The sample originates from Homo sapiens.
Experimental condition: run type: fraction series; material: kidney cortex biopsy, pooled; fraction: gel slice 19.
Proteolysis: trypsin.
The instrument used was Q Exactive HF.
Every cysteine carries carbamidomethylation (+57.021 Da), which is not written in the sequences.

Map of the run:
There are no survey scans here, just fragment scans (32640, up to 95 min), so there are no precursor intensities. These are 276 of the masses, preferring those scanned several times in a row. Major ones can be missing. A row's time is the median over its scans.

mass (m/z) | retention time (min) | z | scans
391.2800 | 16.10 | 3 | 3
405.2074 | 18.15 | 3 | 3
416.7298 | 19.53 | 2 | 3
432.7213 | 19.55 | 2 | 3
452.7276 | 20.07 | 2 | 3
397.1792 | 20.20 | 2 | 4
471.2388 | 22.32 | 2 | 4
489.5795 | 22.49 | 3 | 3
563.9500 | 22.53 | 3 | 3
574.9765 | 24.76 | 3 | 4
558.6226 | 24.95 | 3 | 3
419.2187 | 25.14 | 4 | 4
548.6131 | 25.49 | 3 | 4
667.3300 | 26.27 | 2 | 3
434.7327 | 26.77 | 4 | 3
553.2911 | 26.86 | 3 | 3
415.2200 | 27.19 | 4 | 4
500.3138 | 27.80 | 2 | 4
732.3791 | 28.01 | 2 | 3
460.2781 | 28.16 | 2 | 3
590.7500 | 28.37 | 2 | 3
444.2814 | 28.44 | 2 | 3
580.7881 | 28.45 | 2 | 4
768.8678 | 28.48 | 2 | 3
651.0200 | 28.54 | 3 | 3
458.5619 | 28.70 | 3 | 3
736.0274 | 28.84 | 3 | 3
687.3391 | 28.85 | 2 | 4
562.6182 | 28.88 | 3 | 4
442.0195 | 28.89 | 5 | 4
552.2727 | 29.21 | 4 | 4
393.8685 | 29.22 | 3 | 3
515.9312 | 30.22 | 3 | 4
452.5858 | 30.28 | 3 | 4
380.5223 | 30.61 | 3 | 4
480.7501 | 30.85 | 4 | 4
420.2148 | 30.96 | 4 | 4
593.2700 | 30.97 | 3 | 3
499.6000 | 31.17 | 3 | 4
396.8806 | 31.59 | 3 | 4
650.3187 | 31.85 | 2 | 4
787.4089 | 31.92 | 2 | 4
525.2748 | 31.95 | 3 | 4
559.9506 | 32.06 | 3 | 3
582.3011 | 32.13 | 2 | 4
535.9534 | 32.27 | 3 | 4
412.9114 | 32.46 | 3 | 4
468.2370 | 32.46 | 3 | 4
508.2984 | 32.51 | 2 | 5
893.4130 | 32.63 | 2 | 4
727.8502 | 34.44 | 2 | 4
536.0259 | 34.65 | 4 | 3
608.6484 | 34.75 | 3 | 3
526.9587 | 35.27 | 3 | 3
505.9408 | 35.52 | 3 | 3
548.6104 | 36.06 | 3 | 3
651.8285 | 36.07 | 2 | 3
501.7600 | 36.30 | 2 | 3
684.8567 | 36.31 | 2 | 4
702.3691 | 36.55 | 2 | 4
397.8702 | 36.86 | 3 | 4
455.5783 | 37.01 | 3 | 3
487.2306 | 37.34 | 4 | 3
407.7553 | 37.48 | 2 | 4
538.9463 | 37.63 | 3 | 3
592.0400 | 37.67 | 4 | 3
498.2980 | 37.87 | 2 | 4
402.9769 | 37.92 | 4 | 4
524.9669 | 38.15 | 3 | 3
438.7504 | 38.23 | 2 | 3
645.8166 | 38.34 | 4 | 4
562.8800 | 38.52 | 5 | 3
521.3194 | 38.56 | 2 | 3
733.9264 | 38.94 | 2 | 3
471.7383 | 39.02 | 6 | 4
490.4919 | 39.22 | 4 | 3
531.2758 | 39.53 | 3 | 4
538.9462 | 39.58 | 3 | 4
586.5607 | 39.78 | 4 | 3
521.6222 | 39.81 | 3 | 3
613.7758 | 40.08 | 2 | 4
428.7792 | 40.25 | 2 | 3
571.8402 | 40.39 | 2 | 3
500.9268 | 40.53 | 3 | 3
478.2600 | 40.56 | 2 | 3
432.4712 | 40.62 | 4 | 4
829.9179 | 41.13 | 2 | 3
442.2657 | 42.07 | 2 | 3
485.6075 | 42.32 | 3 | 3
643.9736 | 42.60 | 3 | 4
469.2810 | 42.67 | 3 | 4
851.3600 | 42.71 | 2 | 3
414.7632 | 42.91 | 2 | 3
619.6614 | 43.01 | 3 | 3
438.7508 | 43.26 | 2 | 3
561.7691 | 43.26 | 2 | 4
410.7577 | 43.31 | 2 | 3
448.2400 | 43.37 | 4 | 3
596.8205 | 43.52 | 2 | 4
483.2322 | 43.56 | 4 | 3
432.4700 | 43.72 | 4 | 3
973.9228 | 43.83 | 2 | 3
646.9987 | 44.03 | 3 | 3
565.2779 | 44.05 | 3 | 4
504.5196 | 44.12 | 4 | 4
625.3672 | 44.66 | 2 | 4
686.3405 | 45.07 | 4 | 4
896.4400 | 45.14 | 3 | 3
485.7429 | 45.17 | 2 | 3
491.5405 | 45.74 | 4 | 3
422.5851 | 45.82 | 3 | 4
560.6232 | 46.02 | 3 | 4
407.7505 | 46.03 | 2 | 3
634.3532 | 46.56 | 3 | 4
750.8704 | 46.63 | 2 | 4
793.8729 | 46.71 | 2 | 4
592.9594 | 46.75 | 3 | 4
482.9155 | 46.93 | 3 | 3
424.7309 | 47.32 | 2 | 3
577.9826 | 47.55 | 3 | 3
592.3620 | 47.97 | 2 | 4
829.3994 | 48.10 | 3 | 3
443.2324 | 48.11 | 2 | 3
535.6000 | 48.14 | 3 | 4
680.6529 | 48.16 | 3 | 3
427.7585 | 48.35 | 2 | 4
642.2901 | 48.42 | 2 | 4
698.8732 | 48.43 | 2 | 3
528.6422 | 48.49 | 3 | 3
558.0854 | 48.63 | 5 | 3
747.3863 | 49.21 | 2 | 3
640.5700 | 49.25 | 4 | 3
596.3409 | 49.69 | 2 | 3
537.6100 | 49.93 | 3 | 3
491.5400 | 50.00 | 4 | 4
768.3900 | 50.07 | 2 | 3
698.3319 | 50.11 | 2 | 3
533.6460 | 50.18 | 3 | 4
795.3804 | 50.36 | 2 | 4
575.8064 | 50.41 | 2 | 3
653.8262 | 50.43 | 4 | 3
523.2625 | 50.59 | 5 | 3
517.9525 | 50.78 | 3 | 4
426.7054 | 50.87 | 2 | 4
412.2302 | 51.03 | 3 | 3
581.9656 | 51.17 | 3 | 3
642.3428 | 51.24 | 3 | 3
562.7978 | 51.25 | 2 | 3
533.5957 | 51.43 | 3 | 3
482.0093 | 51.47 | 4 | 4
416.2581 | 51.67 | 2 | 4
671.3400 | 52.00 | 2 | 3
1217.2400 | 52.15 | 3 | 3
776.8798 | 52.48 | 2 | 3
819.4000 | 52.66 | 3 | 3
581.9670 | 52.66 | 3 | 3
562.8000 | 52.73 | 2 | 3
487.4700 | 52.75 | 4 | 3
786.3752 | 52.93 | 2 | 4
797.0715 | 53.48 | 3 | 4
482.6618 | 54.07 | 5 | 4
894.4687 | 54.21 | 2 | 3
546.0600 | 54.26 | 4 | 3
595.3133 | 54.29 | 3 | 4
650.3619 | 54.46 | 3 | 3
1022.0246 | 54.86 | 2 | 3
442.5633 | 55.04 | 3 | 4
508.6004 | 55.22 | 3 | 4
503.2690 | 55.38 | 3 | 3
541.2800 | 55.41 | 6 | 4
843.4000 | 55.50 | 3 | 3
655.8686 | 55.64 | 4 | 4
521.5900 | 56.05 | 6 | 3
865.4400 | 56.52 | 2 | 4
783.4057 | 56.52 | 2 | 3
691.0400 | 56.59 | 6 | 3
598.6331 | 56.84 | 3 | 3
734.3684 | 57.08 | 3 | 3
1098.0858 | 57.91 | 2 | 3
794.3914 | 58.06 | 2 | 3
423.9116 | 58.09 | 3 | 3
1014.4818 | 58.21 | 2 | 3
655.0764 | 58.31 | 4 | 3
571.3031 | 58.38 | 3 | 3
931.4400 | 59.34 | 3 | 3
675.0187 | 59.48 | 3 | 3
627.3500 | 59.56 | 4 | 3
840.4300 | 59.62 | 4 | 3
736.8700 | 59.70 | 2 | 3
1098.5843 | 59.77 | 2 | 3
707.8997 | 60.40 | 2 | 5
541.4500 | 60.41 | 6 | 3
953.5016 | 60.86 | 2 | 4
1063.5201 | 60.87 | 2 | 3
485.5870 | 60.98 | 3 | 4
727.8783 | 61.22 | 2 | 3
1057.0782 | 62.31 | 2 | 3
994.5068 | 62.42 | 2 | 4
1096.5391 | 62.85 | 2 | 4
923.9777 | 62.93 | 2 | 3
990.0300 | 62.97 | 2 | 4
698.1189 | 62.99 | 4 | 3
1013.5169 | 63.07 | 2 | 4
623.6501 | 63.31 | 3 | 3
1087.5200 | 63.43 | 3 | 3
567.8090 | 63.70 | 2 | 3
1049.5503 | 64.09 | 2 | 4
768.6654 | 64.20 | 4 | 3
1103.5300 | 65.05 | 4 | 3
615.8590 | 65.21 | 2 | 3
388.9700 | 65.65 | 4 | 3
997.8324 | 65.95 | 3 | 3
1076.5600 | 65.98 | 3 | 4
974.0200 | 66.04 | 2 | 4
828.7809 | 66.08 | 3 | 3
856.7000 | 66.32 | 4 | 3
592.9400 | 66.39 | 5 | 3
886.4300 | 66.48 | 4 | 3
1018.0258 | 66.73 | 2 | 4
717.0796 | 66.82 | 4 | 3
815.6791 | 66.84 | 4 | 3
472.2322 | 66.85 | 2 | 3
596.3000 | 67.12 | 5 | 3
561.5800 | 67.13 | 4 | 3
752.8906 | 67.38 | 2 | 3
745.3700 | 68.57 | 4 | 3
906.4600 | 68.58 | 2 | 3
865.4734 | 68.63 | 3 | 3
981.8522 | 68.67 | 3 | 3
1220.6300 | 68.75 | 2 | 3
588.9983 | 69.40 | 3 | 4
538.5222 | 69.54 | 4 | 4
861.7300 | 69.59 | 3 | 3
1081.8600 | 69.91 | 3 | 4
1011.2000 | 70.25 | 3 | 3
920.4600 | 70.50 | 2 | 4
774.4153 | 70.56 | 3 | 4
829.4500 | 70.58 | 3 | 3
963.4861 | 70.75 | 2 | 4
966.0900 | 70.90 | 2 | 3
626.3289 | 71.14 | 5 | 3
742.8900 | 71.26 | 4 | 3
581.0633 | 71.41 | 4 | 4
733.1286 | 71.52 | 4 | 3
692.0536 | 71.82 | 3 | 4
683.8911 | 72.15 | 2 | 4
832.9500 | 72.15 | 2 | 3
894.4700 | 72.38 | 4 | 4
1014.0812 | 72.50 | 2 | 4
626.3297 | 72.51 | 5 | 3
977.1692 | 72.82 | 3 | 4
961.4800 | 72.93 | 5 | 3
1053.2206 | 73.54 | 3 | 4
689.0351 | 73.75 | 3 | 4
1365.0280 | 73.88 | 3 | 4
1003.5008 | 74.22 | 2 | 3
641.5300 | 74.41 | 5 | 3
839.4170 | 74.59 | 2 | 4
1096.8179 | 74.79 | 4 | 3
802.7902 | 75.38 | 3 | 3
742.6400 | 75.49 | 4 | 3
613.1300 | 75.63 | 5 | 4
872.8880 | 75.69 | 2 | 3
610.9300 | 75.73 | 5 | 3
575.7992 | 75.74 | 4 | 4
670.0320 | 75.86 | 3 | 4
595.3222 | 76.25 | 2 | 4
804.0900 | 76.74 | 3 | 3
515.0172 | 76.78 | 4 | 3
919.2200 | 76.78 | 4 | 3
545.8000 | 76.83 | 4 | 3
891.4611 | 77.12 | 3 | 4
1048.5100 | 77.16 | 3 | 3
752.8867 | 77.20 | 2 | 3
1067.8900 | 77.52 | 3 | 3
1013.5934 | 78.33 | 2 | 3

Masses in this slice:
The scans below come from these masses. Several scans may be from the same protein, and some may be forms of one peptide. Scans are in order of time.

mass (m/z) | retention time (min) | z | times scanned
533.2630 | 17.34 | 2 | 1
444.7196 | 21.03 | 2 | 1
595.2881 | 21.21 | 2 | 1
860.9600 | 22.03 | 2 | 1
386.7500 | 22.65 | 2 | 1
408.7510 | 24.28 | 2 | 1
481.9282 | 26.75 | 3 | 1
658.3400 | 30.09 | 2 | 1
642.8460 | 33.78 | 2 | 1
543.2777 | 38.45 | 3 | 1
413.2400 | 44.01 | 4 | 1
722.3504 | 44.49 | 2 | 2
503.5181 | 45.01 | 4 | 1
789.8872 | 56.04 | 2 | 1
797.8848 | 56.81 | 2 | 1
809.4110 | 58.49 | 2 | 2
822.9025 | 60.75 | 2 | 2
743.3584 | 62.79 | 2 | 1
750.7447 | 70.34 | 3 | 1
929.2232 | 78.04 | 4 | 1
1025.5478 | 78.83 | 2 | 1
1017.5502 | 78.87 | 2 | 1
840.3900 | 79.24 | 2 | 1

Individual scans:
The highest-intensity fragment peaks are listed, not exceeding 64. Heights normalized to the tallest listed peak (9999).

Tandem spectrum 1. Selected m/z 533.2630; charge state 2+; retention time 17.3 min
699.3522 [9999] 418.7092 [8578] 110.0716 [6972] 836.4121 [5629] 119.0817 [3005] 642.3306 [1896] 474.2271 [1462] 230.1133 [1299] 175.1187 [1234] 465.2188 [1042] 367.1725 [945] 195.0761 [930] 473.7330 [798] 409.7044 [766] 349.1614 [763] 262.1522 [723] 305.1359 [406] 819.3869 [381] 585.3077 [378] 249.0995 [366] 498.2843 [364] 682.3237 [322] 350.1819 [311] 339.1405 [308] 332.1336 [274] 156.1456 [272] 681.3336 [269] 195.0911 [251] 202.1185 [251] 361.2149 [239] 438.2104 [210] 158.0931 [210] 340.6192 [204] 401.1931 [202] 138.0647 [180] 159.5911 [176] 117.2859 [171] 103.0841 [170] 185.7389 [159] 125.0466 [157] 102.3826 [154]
Fragment matches:
imm. H 110.0716
y1-NH3 158.0931
y1 175.1187
a2 202.1185
b2 230.1133
y2 262.1522
internal-HGGS 339.1405
b3-H2O 349.1614
y7++ 350.1819
y3 361.2149
b3 367.1725
y8-H2O++ 409.7044
y8++ 418.7092
y9-H2O++ 473.7330
y9-NH3++ 474.2271
y5 585.3077
y6 642.3306
y7-NH3 682.3237
y7 699.3522
y8-NH3 819.3869
y8 836.4121
Proposed peptide: TQHGGSHVSR (0.99)

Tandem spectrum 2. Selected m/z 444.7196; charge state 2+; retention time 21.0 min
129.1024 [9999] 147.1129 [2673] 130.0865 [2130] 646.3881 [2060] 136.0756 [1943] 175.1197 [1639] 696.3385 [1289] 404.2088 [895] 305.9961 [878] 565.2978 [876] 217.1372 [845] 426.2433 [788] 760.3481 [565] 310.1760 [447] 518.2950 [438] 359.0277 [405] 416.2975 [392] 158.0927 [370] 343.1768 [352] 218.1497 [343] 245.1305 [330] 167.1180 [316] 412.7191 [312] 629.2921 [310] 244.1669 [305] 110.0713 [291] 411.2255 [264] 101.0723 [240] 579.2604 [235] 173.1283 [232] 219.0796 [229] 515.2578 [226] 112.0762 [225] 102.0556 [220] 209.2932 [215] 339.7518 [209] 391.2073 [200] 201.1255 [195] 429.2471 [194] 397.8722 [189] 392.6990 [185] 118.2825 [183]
Fragment matches:
y1-H2O 129.1024
y1-NH3 130.0865
imm. Y 136.0756
y1 147.1129
y2 310.1760
y3 411.2255
precursor-CH4SO++ 412.7191
y5-CH4SO 565.2978
b5 579.2604
y5 629.2921
y6-CH4SO 696.3385
y6 760.3481
Proposed peptide: KMM[+15.9949]ATYK (0.95)

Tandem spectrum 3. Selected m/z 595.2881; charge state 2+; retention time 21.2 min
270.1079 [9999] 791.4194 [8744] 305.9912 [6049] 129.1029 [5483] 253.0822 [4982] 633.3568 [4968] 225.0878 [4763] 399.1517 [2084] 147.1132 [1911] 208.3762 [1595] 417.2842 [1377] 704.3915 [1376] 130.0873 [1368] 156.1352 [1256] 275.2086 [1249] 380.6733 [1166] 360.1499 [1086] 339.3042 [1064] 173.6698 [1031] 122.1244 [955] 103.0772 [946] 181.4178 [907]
Fragment matches:
y1-H2O 129.1029
y1-NH3 130.0873
y1 147.1132
b3-NH3 253.0822
b3 270.1079
b4 399.1517
y7 704.3915
y8 791.4194
Proposed peptide: [-17.0265]-QSAESVSKGGEK (0.90)

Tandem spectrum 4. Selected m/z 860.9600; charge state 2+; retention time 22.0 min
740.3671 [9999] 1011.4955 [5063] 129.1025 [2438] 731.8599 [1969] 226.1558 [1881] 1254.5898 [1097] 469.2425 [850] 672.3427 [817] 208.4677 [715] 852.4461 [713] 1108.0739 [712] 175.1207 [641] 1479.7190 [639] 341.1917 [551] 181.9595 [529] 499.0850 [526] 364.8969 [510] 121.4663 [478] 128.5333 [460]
Fragment matches:
y1 175.1207
internal-PK 226.1558
internal-PKNE 469.2425
y7 672.3427
y14-NH3++ 731.8599
y14++ 740.3671
precursor-NH3++ 852.4461
y10 1011.4955
y12 1254.5898
y14 1479.7190
Proposed peptide: KLPKNEPQNPGANSAR (0.90)

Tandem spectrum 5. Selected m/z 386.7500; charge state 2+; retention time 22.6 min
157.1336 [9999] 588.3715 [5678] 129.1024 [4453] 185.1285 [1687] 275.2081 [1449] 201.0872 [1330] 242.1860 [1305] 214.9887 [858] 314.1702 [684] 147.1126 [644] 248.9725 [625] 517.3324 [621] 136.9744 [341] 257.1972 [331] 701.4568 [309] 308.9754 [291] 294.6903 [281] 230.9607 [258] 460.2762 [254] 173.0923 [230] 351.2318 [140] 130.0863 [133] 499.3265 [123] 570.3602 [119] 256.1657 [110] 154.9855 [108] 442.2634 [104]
Fragment matches:
y1-H2O 129.1024
y1-NH3 130.0863
y1 147.1126
a2 157.1336
internal-AE-CO 173.0923
b2 185.1285
internal-AE 201.0872
internal-IK 242.1860
b3 256.1657
y2-H2O 257.1972
y2 275.2081
y5++ 294.6903
internal-IAE 314.1702
y6++ 351.2318
internal-AEIK 442.2634
y4-H2O 499.3265
y4 517.3324
y5-H2O 570.3602
y5 588.3715
y6 701.4568
Proposed peptide: AIAEIKK (0.95)

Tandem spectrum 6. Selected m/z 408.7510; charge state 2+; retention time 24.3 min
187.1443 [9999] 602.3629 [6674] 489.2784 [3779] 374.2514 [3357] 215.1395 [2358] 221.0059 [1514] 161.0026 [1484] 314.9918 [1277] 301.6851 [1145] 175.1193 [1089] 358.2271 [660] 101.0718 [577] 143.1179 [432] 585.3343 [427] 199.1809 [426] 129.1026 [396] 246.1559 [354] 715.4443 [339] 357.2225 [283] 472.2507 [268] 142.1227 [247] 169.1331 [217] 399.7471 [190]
Fragment matches:
y1 175.1193
a2 187.1443
b2 215.1395
y2 246.1559
y5++ 301.6851
y3-NH3 357.2225
y6++ 358.2271
y3 374.2514
precursor-H2O++ 399.7471
y4-NH3 472.2507
y4 489.2784
y5-NH3 585.3343
y5 602.3629
y6 715.4443
Proposed peptide: TLIDKAR (0.99)

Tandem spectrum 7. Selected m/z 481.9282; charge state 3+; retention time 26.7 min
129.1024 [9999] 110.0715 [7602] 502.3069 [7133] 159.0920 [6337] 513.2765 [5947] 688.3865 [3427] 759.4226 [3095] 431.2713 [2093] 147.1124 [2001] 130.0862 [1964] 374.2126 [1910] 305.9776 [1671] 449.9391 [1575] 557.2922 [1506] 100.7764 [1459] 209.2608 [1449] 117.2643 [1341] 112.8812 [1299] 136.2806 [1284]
Fragment matches:
y1-H2O 129.1024
y1-NH3 130.0862
y1 147.1124
imm. W 159.0920
y3 431.2713
y4 502.3069
b5 557.2922
y5 688.3865
y6 759.4226
Proposed peptide: KAEEVQAWAQRK (0.99)

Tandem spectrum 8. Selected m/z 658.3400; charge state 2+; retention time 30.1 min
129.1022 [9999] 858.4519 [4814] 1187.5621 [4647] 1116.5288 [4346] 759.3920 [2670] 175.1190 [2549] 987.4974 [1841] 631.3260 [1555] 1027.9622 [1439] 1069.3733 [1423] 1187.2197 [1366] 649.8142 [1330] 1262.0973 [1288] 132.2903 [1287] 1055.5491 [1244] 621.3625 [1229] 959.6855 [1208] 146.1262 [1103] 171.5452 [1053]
Fragment matches:
y1 175.1190
y5 631.3260
precursor-NH3++ 649.8142
y6 759.3920
y7 858.4519
y8 987.4974
y9 1116.5288
y10 1187.5621
Proposed peptide: KAEEVQAWAQR (0.99)

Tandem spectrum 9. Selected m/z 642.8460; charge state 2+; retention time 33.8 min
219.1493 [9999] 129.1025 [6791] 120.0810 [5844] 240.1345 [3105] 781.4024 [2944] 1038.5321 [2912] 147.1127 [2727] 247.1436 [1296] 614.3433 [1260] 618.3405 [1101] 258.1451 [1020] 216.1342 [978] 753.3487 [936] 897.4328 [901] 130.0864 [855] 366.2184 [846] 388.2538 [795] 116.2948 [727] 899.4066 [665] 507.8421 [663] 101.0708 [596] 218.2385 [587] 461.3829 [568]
Fragment matches:
imm. Q 101.0708
imm. F 120.0810
y1-H2O 129.1025
y1-NH3 130.0864
y1 147.1127
a2 219.1493
b2 247.1436
y2-NH3 258.1451
y3 388.2538
y5 618.3405
y6 781.4024
b7 897.4328
y8 1038.5321
Proposed peptide: FVEKYTELQK (0.99)

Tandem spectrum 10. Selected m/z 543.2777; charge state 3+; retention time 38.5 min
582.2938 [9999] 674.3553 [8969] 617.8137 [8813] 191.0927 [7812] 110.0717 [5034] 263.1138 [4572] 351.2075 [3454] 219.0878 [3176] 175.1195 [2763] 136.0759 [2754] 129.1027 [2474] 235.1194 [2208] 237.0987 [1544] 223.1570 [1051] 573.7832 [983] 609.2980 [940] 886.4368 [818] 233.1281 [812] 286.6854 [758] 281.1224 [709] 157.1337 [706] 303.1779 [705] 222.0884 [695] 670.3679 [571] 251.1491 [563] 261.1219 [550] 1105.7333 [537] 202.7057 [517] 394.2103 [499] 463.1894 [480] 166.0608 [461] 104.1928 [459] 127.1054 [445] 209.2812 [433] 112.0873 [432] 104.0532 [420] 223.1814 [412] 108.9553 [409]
Fragment matches:
imm. H 110.0717
imm. R-NH3 112.0873
imm. Y 136.0759
y1 175.1195
internal-HL-CO 223.1570
b4++ 233.1281
internal-HL 251.1491
internal-PY 261.1219
b2-H2O 263.1138
b2 281.1224
y4++ 286.6854
y2 303.1779
y5++ 351.2075
b3 394.2103
y9-NH3++ 573.7832
y9++ 582.2938
y10-NH3++ 609.2980
y10++ 617.8137
y11++ 674.3553
y7-NH3 886.4368
Proposed peptide: [+42.0106]-THLAPYSDELRQR (0.90)

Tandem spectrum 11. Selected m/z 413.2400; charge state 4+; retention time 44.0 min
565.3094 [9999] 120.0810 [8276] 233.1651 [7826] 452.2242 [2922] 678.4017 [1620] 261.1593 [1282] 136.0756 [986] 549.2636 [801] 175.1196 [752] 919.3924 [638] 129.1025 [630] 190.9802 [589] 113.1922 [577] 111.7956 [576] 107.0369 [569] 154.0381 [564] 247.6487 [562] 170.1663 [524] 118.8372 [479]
Fragment matches:
y1-H2O 129.1025
y2 261.1593
b4 452.2242
b5 565.3094
b6 678.4017
Proposed peptide: HLNSILVLDLRDNK (0.70)

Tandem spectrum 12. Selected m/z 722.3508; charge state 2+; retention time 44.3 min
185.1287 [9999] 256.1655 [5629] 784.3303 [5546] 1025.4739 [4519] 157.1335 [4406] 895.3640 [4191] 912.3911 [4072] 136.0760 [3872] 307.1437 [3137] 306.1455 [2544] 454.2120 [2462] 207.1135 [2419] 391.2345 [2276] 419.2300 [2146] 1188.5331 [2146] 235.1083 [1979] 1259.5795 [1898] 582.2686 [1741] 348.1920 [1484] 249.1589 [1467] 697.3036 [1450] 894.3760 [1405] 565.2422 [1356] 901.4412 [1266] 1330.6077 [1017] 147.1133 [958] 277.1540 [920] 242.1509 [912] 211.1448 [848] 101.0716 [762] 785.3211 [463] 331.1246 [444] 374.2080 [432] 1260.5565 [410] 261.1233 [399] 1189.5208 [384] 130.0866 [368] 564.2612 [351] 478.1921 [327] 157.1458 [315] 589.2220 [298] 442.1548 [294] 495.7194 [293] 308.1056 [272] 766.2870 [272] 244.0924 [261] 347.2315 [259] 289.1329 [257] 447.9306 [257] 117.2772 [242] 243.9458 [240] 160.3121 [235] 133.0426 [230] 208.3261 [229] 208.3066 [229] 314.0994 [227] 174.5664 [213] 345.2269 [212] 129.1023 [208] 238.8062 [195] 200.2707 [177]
Fragment matches:
imm. Q 101.0716
y1-H2O 129.1023
y1-NH3 130.0866
imm. C(cam) 133.0426
imm. Y 136.0760
y1 147.1133
a2 157.1335
b2 185.1287
internal-AY-CO 207.1135
internal-AY 235.1083
internal-LQ 242.1509
internal-DQ 244.0924
internal-YL-CO 249.1589
b3 256.1655
internal-YL 277.1540
y2-H2O 289.1329
internal-AAY 306.1455
y2 307.1437
internal-FC 308.1056
internal-QSD 331.1246
internal-AYL 348.1920
a4 391.2345
b4 419.2300
y3 454.2120
internal-SDQF 478.1921
y4-H2O 564.2612
y4-NH3 565.2422
y4 582.2686
y5 697.3036
y6 784.3303
y7-H2O 894.3760
y7-NH3 895.3640
y7 912.3911
y8 1025.4739
y9 1188.5331
y10 1259.5795
y11 1330.6077
Proposed peptide: IAAYLQSDQFCK (0.99)

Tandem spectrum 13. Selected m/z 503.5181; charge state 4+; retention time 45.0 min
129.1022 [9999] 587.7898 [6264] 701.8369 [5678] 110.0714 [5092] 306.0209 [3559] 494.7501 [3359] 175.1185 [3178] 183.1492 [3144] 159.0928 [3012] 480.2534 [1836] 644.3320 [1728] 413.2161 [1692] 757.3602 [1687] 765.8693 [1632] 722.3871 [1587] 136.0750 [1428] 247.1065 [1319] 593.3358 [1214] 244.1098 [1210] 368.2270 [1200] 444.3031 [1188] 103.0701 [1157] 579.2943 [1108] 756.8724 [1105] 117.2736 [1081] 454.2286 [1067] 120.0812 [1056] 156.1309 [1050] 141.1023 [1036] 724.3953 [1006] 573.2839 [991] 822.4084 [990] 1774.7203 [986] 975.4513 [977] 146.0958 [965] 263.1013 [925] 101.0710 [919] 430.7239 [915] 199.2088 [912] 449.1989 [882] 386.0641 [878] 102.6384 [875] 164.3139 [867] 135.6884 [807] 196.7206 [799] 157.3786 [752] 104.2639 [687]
Fragment matches:
imm. Q 101.0710
imm. H 110.0714
imm. Y 136.0750
imm. W 159.0928
y1 175.1185
b4 368.2270
y6++ 413.2161
y3 444.3031
internal-PIQD 454.2286
y7++ 494.7501
y8++ 587.7898
y9++ 644.3320
y10++ 701.8369
b7 724.3953
y11-H2O++ 756.8724
y11-NH3++ 757.3602
y11++ 765.8693
y12++ 822.4084
Proposed peptide: AKAPIQDIWYHEDRIR (0.99)

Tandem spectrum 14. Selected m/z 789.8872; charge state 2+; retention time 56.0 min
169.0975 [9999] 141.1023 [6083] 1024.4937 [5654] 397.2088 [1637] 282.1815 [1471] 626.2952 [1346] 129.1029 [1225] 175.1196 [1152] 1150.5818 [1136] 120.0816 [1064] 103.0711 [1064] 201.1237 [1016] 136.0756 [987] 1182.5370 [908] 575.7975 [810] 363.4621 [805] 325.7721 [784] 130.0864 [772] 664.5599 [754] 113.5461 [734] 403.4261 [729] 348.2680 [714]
Fragment matches:
y1-H2O 129.1029
y1-NH3 130.0864
imm. Y 136.0756
a2 141.1023
b2 169.0975
y2-NH3 201.1237
b3 282.1815
b4 397.2088
y6 626.2952
y10 1024.4937
Proposed peptide: [+26.0157]-AALDGTPGMIGYGMAK (0.40)

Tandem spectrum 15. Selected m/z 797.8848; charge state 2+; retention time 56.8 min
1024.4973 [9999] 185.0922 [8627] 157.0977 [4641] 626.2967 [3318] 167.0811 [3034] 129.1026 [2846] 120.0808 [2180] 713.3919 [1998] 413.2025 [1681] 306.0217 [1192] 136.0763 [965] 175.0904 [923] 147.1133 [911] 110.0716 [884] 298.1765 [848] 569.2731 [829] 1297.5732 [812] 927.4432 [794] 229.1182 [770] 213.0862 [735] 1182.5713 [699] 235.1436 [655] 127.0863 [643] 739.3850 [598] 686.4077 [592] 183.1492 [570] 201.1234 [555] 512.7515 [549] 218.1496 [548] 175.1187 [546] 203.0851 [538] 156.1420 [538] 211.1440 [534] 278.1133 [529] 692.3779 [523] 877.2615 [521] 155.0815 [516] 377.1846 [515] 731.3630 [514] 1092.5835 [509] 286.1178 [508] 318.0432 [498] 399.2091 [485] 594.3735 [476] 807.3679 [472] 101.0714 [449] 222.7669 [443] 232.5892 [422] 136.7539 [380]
Fragment matches:
internal-PG-CO 127.0863
y1-H2O 129.1026
imm. Y 136.0763
y1 147.1133
internal-PG 155.0815
a2 157.0977
b2-H2O 167.0811
internal-MA-CO 175.0904
b2 185.0922
y2-NH3 201.1234
internal-MA 203.0851
y2 218.1496
internal-LD 229.1182
internal-GYG 278.1133
b3 298.1765
internal-PGMI 399.2091
b4 413.2025
y10++ 512.7515
y5 569.2731
y6 626.2967
y7 739.3850
y9 927.4432
y10 1024.4973
y12 1182.5713
Proposed peptide: [+42.0106]-AALDGTPGMIGYGMAK (0.85)

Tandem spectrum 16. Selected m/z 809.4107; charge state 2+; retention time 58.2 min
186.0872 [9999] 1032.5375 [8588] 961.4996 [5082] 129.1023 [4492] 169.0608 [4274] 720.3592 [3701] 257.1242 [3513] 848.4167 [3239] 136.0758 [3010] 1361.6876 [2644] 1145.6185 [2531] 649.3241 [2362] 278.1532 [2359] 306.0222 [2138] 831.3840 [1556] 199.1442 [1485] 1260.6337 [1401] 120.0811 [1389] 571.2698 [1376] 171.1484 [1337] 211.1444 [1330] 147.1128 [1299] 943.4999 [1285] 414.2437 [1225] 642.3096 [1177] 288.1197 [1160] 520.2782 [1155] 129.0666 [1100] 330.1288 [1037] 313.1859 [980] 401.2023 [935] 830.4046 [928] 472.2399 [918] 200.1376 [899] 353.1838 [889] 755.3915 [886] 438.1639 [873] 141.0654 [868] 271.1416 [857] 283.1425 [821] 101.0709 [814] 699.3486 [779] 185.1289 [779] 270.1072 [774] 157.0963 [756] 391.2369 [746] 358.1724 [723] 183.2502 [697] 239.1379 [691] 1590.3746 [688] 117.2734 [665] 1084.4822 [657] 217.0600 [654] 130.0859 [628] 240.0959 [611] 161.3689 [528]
Fragment matches:
imm. Q 101.0709
y1-H2O 129.1023
y1-NH3 130.0859
y1 147.1128
b2-NH3 169.0608
internal-IA 185.1289
b2 186.0872
b3-NH3 240.0959
b3 257.1242
internal-ATD-H2O 270.1072
y2 278.1532
internal-ATD 288.1197
internal-AIQ 313.1859
internal-AEE 330.1288
b4 358.1724
y3 391.2369
internal-ATDI 401.2023
y4 520.2782
y5 649.3241
y6 720.3592
y7-H2O 830.4046
y7-NH3 831.3840
y7 848.4167
y8 961.4996
y9 1032.5375
y10 1145.6185
y12 1361.6876
Proposed peptide: GQATDIAIQAEEIMK (0.99)

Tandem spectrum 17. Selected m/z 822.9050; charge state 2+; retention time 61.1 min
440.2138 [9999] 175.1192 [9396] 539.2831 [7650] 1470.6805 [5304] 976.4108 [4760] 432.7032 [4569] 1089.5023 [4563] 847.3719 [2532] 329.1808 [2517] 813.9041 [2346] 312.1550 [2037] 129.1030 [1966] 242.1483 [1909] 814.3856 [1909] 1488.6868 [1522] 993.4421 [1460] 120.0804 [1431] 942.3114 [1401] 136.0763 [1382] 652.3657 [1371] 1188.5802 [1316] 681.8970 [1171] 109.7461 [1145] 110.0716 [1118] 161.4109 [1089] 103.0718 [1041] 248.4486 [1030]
Fragment matches:
y1 175.1192
internal-LQ 242.1483
b3 312.1550
internal-SLQ 329.1808
y7++ 432.7032
b4 440.2138
b5 539.2831
b6 652.3657
precursor-H2O++ 813.9041
precursor-NH3++ 814.3856
y7-NH3 847.3719
y8-NH3 976.4108
y8 993.4421
y9-NH3 1089.5023
b13 1470.6805
Proposed peptide: [-17.0265]-QSLQVIESAMERDR (0.90)

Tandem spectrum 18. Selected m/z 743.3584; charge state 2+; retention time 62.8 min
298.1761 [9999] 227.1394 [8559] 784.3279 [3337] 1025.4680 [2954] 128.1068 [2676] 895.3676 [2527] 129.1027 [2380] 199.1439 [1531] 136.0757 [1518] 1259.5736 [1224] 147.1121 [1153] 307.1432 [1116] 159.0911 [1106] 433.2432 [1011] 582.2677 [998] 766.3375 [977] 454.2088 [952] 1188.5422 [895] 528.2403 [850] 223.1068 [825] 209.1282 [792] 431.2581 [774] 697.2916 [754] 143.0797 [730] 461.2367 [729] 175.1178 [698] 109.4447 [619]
Against scan 12, the neutral mass is about 42.02 Da heavier. The peaks in common include scan 12's y2, y3, y4, y5, y6, y8, y9 and y10. Moved by the same mass: scan 12's b2 to 227.1394, b3 to 298.1761, b4 to 461.2367.
Fragment matches:
a1 128.1068
y1-H2O 129.1027
imm. Y 136.0757
internal-AA 143.0797
y1 147.1121
a2 199.1439
b2-H2O 209.1282
b2 227.1394
b3 298.1761
y2 307.1432
a4 433.2432
y3 454.2088
b4 461.2367
y4 582.2677
y5 697.2916
y6 784.3279
y7-NH3 895.3676
y8 1025.4680
y9 1188.5422
y10 1259.5736
Proposed peptide: [+42.0106]-IAAYLQSDQFCK (0.85)

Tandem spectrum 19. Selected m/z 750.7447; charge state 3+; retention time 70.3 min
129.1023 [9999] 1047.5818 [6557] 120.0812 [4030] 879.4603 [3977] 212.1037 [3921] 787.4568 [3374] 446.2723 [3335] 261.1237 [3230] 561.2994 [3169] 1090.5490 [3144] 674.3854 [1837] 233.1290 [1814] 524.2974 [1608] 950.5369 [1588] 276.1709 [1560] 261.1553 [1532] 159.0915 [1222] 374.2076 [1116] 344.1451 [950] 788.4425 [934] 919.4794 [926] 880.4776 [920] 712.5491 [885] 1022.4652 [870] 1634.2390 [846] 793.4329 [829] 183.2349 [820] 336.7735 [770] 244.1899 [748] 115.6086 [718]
Fragment matches:
imm. F 120.0812
y1-H2O 129.1023
internal-PN 212.1037
internal-PY-CO 233.1290
internal-PY 261.1237
y2 261.1553
b2 276.1709
internal-DLD 344.1451
internal-LPY 374.2076
y4 446.2723
y9++ 524.2974
y5 561.2994
y6 674.3854
y7 787.4568
b7 879.4603
y8 950.5369
y9 1047.5818
b9 1090.5490
Proposed peptide: FKLDLDFPNLPYLLDGKNK (0.99)

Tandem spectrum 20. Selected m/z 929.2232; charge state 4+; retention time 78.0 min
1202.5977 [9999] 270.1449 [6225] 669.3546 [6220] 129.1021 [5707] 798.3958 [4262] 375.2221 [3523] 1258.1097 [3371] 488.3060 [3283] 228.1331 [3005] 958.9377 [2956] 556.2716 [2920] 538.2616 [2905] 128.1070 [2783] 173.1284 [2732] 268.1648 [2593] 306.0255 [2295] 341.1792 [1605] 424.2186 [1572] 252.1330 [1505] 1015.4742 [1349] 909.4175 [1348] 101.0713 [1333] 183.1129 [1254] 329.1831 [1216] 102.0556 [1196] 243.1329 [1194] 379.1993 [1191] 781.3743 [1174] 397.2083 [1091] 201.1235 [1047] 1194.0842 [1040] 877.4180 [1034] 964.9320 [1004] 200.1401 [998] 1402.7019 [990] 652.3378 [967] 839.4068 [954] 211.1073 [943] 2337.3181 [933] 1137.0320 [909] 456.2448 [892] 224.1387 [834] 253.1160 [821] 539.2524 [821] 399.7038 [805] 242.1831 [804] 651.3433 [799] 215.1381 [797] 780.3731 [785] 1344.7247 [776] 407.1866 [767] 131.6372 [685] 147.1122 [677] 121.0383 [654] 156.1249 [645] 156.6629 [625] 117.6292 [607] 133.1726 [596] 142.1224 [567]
Fragment matches:
imm. Q 101.0713
imm. E 102.0556
a1 128.1070
internal-TV-CO 173.1284
internal-TV-H2O 183.1129
internal-NI-CO 200.1401
internal-TV 201.1235
internal-IE-CO 215.1381
internal-NI 228.1331
internal-IE 243.1329
b2-H2O 252.1330
b2-NH3 253.1160
b2 270.1449
internal-TNI 329.1831
b3 341.1792
y3 375.2221
b4-H2O 424.2186
y4 488.3060
b5-H2O 538.2616
b5 556.2716
b6-H2O 651.3433
b6 669.3546
b7-NH3 781.3743
b7 798.3958
y20-NH3++ 1194.0842
y20++ 1202.5977
y21-NH3++ 1258.1097
y11 1344.7247
Proposed peptide: [+42.0106]-LNATNIELATVQPGQNFHMFTKEELEEVIKDI (0.35)

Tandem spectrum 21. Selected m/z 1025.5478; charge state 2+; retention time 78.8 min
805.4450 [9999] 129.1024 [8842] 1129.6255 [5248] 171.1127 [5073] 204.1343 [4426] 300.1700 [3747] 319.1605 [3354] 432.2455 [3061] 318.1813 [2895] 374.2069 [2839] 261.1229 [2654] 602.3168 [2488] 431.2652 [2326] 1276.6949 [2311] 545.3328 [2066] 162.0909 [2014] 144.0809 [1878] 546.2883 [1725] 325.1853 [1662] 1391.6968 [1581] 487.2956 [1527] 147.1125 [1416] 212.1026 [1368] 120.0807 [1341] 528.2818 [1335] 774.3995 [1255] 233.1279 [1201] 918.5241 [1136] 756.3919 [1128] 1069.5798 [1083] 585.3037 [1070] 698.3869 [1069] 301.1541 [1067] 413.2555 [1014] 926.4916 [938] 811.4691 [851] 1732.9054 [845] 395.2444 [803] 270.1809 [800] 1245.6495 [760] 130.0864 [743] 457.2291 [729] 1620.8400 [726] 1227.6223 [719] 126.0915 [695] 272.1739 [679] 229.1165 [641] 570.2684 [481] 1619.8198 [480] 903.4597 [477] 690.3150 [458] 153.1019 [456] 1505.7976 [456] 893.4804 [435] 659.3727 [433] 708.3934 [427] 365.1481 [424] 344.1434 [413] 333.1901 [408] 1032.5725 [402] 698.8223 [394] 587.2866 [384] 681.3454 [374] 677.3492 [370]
Fragment matches:
imm. F 120.0807
y1-H2O 129.1024
y1-NH3 130.0864
y1 147.1125
a1 162.0909
y2 204.1343
internal-PN 212.1026
internal-LD 229.1165
internal-PY-CO 233.1279
internal-PY 261.1229
b2-H2O 300.1700
b2-NH3 301.1541
b2 318.1813
y3 319.1605
internal-PNL 325.1853
internal-DLD 344.1434
internal-LPY 374.2069
b3-H2O 413.2555
b3 431.2652
y4 432.2455
internal-LDLD 457.2291
b4-H2O 528.2818
y5 545.3328
b4 546.2883
internal-PNLPY 585.3037
internal-PYLLD 602.3168
b5 659.3727
internal-PNLPYL 698.3869
y6 708.3934
b6-H2O 756.3919
b6 774.3995
y7 805.4450
b7-H2O 903.4597
y8 918.5241
y9 1032.5725
y10 1129.6255
b10 1245.6495
y11 1276.6949
y14 1619.8198
y15 1732.9054
Proposed peptide: [+42.0106]-FKLDLDFPNLPYLLDGK (0.85)

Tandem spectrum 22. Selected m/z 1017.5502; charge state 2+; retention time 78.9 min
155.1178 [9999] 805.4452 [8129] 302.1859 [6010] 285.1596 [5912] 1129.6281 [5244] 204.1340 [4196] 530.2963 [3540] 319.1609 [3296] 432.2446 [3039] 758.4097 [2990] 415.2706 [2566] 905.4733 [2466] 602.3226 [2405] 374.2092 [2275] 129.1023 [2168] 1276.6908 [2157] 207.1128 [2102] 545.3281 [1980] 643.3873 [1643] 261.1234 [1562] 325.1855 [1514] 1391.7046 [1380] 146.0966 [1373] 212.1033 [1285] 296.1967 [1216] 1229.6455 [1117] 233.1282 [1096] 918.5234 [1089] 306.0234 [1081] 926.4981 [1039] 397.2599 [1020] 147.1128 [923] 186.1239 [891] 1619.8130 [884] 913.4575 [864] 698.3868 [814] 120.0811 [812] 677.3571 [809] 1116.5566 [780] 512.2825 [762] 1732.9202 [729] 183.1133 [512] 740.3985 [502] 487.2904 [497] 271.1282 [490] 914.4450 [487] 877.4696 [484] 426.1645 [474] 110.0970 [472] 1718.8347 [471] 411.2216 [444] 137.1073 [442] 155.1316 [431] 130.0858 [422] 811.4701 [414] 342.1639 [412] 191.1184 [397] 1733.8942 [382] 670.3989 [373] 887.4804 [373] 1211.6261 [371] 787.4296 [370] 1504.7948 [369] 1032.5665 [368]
Against scan 21, this peptide measures about 16.00 Da lighter. The peaks in common include scan 21's y5, y7, y8, y9, y10, y11, y14 and y15. Shifted by that mass: scan 21's b2 to 302.1859, b3 to 415.2706, b4 to 530.2963, b5 to 643.3873, b6 to 758.4097.
Fragment matches:
imm. F 120.0811
y1-H2O 129.1023
y1-NH3 130.0858
a1 146.0966
y1 147.1128
y2-H2O 186.1239
y2 204.1340
internal-PN 212.1033
internal-PY-CO 233.1282
internal-PY 261.1234
b2-NH3 285.1596
b2 302.1859
y3 319.1609
internal-PNL 325.1855
internal-LPY 374.2092
b3-H2O 397.2599
b3 415.2706
y4 432.2446
internal-LPYL 487.2904
b4-H2O 512.2825
b4 530.2963
y5 545.3281
b5 643.3873
internal-PNLPYL 698.3868
b6-H2O 740.3985
b6 758.4097
y7-H2O 787.4296
y7 805.4452
b7-H2O 887.4804
b7 905.4733
y8 918.5234
y9 1032.5665
b9 1116.5566
y10 1129.6281
b10-H2O 1211.6261
b10 1229.6455
y11 1276.6908
y12 1391.7046
y13 1504.7948
y14 1619.8130
y15 1732.9202
Proposed peptide: [+26.0157]-FKLDLDFPNLPYLLDGK (0.85)

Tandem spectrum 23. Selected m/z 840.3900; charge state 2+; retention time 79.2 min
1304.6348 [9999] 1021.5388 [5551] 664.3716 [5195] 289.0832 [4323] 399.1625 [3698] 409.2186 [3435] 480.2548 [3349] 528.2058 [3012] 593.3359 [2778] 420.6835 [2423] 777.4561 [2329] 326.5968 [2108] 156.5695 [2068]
Fragment matches:
b2 289.0832
internal-PWD 399.1625
y3 409.2186
y4 480.2548
internal-PWDE 528.2058
y5 593.3359
y6 664.3716
y7 777.4561
Proposed peptide: [+42.0106]-MDSPWDELALAFSR (0.99)

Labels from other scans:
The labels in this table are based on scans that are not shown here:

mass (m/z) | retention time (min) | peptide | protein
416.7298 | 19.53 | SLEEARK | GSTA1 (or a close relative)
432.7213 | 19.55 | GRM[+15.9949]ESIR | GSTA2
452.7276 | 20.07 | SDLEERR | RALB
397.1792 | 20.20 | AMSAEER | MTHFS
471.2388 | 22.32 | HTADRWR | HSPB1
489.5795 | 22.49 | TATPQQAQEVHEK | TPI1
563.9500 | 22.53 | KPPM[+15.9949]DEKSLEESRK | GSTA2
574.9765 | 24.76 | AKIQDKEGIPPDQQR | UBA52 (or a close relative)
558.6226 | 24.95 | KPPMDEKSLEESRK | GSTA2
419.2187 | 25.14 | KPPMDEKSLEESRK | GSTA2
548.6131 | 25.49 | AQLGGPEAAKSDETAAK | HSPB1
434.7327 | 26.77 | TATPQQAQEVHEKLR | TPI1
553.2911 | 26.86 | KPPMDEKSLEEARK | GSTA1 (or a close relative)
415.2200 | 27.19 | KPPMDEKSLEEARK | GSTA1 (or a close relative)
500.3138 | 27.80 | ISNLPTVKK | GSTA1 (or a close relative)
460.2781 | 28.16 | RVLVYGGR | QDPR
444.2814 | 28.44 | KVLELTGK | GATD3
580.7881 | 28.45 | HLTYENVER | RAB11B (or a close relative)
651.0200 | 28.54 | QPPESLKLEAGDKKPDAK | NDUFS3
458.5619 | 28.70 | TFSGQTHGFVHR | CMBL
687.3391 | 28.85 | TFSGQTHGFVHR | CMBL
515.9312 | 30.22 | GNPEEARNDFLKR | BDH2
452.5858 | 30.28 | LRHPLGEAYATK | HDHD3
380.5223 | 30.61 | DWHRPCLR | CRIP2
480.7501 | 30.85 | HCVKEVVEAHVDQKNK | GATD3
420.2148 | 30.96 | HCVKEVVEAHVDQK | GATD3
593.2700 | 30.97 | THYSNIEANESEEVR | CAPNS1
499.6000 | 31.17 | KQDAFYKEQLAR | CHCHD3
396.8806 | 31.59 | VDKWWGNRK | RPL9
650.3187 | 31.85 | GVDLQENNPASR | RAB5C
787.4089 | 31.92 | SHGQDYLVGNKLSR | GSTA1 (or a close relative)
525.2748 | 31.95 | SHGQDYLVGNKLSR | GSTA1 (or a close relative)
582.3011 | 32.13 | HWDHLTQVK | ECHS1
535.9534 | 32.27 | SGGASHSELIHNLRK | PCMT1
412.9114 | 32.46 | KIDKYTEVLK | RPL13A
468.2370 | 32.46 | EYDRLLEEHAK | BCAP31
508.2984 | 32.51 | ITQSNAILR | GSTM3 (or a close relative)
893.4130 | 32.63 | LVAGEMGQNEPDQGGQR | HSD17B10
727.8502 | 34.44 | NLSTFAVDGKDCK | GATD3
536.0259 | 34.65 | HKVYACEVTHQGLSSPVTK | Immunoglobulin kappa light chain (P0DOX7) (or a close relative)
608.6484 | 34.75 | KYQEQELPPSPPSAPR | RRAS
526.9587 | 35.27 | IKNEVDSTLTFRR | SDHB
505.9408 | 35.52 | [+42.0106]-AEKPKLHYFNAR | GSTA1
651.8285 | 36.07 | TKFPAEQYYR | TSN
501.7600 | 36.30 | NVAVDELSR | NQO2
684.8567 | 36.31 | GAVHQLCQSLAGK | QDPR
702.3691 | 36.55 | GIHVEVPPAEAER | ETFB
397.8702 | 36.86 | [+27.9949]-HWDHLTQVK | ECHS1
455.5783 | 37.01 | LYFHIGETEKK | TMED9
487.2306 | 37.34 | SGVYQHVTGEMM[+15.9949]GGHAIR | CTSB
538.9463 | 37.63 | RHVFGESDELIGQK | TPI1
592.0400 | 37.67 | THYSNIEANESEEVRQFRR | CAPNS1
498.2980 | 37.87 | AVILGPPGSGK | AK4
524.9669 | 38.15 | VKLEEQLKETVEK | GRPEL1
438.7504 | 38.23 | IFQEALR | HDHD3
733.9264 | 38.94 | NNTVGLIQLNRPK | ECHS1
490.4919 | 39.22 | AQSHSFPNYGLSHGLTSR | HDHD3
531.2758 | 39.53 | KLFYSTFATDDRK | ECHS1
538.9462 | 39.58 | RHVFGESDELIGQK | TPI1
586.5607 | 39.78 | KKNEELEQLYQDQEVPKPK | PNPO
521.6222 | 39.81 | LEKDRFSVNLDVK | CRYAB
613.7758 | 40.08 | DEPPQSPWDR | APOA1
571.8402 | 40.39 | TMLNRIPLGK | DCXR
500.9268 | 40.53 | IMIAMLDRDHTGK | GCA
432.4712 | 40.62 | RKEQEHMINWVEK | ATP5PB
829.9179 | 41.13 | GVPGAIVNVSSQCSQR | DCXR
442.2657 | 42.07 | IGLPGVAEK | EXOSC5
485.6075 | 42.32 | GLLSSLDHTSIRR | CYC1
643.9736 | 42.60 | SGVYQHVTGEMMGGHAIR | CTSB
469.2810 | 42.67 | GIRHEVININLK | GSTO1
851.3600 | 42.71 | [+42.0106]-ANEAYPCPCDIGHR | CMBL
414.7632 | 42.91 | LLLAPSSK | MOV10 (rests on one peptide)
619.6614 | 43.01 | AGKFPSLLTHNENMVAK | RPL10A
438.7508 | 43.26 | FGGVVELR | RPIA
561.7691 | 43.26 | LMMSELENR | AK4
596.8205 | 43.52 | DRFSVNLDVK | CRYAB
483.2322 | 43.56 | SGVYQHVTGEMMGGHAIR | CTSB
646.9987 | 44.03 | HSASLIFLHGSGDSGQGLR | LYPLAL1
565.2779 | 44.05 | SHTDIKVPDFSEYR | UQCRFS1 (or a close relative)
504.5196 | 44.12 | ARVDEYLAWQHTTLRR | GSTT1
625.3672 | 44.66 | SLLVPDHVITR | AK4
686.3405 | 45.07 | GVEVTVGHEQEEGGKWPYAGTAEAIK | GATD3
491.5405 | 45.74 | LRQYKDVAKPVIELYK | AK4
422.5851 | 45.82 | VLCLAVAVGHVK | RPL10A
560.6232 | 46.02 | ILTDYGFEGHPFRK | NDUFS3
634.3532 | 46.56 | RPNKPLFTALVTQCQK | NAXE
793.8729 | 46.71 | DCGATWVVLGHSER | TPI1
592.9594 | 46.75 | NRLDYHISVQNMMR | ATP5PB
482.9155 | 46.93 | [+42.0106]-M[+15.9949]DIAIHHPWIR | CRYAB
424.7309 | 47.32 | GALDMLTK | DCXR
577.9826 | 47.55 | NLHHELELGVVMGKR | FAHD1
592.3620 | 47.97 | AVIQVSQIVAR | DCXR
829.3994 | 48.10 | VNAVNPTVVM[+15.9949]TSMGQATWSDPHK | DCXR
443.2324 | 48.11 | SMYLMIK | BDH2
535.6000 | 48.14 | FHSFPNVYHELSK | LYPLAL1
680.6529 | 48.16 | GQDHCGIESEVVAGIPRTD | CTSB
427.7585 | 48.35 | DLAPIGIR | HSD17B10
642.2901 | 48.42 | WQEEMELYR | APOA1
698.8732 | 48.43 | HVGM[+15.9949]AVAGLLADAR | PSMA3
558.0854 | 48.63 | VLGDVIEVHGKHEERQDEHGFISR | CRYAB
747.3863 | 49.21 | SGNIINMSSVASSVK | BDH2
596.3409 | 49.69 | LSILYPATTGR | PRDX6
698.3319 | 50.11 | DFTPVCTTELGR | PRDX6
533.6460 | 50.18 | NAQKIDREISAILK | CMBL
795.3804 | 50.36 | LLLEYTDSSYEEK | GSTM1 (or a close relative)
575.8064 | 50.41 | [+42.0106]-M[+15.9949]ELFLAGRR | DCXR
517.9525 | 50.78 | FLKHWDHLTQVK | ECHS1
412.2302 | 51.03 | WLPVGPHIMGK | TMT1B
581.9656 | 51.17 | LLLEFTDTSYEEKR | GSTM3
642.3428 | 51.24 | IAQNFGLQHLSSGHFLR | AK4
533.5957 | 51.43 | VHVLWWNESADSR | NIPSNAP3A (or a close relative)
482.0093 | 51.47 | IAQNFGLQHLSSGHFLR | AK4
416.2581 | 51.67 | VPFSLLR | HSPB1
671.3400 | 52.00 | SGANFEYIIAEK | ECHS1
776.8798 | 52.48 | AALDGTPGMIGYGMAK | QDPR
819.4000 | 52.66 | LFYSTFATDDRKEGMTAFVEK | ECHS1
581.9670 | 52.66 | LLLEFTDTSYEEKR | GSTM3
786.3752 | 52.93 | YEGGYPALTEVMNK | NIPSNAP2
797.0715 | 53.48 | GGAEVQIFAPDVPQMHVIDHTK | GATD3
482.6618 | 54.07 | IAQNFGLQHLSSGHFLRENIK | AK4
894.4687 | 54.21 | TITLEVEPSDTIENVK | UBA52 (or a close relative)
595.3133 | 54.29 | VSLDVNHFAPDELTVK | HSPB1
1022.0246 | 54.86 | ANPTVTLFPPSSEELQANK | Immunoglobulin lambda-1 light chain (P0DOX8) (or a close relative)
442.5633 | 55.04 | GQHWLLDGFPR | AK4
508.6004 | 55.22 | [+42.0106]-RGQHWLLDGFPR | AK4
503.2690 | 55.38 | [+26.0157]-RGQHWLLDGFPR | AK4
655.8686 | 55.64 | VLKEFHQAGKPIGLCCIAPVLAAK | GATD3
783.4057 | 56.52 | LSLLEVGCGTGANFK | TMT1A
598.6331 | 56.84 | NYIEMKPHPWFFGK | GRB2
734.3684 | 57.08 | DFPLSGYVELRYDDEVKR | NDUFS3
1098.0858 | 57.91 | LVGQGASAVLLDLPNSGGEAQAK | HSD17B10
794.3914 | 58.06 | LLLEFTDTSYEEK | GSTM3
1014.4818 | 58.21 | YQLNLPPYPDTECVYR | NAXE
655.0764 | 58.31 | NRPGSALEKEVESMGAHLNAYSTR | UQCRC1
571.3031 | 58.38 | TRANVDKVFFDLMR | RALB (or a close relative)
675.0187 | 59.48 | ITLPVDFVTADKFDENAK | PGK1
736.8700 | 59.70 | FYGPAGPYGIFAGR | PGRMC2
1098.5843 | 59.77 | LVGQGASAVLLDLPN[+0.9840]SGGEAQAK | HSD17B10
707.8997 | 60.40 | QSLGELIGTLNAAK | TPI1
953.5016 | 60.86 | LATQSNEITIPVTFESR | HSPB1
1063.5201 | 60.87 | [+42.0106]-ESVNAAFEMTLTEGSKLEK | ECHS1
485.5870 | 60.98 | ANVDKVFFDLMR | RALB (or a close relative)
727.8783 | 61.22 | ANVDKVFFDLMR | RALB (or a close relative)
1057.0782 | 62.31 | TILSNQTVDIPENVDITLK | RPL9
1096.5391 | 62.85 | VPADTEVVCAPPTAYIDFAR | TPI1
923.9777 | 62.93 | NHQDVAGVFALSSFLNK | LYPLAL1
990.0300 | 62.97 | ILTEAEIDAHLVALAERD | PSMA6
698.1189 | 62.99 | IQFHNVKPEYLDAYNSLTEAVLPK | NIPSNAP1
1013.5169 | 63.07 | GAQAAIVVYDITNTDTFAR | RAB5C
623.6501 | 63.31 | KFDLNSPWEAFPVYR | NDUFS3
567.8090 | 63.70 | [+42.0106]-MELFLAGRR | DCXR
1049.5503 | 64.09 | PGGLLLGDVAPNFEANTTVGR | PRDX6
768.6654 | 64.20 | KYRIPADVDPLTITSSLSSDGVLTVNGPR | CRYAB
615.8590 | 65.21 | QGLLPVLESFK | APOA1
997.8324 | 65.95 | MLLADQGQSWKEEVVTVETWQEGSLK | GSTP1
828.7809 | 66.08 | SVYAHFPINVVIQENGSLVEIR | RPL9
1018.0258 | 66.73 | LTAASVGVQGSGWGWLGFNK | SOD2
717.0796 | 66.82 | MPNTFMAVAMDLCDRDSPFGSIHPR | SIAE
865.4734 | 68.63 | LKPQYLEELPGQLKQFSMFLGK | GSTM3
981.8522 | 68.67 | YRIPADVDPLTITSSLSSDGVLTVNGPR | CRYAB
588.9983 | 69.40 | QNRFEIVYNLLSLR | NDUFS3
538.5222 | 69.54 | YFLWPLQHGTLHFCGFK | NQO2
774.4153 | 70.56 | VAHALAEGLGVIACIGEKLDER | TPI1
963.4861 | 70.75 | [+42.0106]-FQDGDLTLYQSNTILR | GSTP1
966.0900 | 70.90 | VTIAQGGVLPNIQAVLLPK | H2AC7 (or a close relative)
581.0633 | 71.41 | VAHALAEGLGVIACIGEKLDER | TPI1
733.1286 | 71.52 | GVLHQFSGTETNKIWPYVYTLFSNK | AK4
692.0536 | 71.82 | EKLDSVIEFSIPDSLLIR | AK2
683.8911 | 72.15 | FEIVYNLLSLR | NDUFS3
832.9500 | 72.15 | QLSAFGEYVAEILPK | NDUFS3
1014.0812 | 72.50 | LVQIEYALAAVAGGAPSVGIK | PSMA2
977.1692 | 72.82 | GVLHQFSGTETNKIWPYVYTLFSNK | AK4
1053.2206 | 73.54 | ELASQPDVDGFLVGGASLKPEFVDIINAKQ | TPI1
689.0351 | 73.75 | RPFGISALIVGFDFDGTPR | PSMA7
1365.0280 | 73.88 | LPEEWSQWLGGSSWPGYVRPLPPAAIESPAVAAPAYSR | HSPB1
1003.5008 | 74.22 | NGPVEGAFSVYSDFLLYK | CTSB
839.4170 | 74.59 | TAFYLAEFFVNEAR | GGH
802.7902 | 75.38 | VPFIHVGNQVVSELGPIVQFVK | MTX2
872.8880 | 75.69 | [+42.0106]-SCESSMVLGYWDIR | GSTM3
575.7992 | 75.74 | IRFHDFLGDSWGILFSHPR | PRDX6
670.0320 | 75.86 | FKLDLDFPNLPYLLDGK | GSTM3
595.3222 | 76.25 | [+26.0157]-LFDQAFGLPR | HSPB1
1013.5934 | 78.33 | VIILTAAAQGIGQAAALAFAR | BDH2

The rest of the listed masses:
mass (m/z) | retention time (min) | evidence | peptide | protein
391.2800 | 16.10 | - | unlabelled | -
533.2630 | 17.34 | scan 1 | TQHGGSHVSR | MRPS23
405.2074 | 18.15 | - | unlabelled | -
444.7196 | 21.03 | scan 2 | KMM[+15.9949]ATYK | SDHB
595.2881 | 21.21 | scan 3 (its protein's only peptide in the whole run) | [-17.0265]-QSAESVSKGGEK | TIMM44 (rests on one peptide)
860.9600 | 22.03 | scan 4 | KLPKNEPQNPGANSAR | RAB5A
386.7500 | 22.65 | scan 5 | AIAEIKK | SDHB (or a close relative)
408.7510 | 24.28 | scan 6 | TLIDKAR | PSMA5
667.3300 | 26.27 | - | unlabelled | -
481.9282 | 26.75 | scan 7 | KAEEVQAWAQRK | MRPS26
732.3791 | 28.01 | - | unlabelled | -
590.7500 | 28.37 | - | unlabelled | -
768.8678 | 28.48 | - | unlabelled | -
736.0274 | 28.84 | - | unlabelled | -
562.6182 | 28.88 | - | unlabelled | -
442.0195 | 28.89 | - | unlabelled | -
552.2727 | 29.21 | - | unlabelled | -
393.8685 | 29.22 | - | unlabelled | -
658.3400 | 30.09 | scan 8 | KAEEVQAWAQR | MRPS26
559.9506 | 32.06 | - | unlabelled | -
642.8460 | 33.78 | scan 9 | FVEKYTELQK | MRPS23
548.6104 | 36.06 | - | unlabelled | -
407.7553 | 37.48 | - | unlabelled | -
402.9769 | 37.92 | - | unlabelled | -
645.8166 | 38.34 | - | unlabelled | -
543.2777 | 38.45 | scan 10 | [+42.0106]-THLAPYSDELRQR | APOA1
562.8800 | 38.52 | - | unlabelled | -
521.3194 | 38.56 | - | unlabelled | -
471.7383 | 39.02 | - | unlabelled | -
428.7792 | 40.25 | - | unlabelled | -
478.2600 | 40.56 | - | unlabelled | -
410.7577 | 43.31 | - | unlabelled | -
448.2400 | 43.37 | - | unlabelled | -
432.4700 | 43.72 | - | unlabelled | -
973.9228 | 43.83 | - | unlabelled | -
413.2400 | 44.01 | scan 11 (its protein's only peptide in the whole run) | HLNSILVLDLRDNK (uncertain) | LRRC40, if the peptide is right (rests on one peptide)
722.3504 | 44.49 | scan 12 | IAAYLQSDQFCK | GSTM3
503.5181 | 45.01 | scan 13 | AKAPIQDIWYHEDRIR | MRPS23
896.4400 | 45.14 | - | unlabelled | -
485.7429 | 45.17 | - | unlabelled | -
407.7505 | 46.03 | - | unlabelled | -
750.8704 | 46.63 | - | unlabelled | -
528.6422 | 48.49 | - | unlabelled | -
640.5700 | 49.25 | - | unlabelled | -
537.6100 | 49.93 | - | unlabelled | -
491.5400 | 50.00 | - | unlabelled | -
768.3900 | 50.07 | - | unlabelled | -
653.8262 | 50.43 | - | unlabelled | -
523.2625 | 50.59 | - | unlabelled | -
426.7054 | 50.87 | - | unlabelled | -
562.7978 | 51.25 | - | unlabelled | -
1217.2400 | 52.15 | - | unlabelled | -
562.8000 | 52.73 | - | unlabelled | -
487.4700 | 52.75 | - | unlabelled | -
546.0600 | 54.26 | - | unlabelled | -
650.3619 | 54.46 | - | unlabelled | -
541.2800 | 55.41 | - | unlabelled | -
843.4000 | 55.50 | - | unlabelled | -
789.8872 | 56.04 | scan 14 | [+26.0157]-AALDGTPGMIGYGMAK (only a guess) | QDPR, if the peptide is right
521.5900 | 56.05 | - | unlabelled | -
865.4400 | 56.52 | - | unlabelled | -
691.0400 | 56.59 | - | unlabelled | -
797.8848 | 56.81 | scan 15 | [+42.0106]-AALDGTPGMIGYGMAK | QDPR
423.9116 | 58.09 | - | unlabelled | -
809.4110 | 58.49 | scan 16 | GQATDIAIQAEEIMK | CLPP
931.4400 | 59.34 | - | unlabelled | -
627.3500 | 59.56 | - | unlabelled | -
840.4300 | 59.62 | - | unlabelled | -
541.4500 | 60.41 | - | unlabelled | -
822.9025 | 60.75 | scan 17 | [-17.0265]-QSLQVIESAMERDR | CLPP
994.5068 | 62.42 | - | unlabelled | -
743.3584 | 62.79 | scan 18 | [+42.0106]-IAAYLQSDQFCK | GSTM3
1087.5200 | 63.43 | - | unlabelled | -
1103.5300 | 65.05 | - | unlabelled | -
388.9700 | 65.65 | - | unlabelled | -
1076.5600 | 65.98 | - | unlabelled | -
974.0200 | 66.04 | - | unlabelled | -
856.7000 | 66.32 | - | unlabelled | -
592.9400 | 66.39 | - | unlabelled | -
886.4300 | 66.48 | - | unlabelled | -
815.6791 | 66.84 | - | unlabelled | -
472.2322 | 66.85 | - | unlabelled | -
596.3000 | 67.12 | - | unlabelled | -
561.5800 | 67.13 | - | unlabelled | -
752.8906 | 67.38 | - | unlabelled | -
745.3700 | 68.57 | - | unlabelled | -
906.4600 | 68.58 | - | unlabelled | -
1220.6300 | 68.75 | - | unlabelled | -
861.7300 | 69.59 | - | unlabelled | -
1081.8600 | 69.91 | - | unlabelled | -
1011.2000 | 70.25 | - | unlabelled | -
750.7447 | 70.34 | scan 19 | FKLDLDFPNLPYLLDGKNK | GSTM3
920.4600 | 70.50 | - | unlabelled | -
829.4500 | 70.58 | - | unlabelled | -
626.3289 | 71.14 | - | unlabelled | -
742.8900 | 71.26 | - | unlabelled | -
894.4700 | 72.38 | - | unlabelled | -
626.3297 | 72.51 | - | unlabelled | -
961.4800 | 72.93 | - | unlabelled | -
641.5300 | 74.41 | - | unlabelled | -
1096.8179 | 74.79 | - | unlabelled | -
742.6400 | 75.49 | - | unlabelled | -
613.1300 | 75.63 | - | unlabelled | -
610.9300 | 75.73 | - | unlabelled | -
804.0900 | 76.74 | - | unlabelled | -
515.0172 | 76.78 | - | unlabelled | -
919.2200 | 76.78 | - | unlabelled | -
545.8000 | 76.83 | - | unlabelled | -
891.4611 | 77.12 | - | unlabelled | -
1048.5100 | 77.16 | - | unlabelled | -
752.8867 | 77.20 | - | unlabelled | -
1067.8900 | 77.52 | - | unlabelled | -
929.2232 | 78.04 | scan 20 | [+42.0106]-LNATNIELATVQPGQNFHMFTKEELEEVIKDI (only a guess) | PSMA5, if the peptide is right
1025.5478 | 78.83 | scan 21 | [+42.0106]-FKLDLDFPNLPYLLDGK | GSTM3
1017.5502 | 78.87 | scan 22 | [+26.0157]-FKLDLDFPNLPYLLDGK | GSTM3
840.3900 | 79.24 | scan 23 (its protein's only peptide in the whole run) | [+42.0106]-MDSPWDELALAFSR | TMEM38B (rests on one peptide)

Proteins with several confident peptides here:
- Scans 1, 9 and 13: 3 peptides of Small ribosomal subunit protein mS23 (MRPS23, Q9Y3D9). These scans cover residues 56-71, 99-108 and 140-149 of its 190 residues.
- Scans 2 and 5: 2 peptides of Succinate dehydrogenase [ubiquinone] iron-sulfur subunit, mitochondrial (SDHB, P21912). These scans cover residues 262-274 of its 280 residues. 1 of the peptides could also come from a close relative.
- Scans 7 and 8: 2 peptides of Small ribosomal subunit protein mS26 (MRPS26, Q9BYN8). These scans cover residues 142-153 of its 205 residues.
- Scans 12, 18, 19, 21 and 22: 3 peptides of Glutathione S-transferase Mu 3 (GSTM3, P21266). These scans cover residues 55-73 and 198-209 of its 225 residues.
- Scans 16 and 17: 2 peptides of ATP-dependent Clp protease proteolytic subunit, mitochondrial (CLPP, Q16740). These scans cover residues 186-200 and 215-228 of its 277 residues.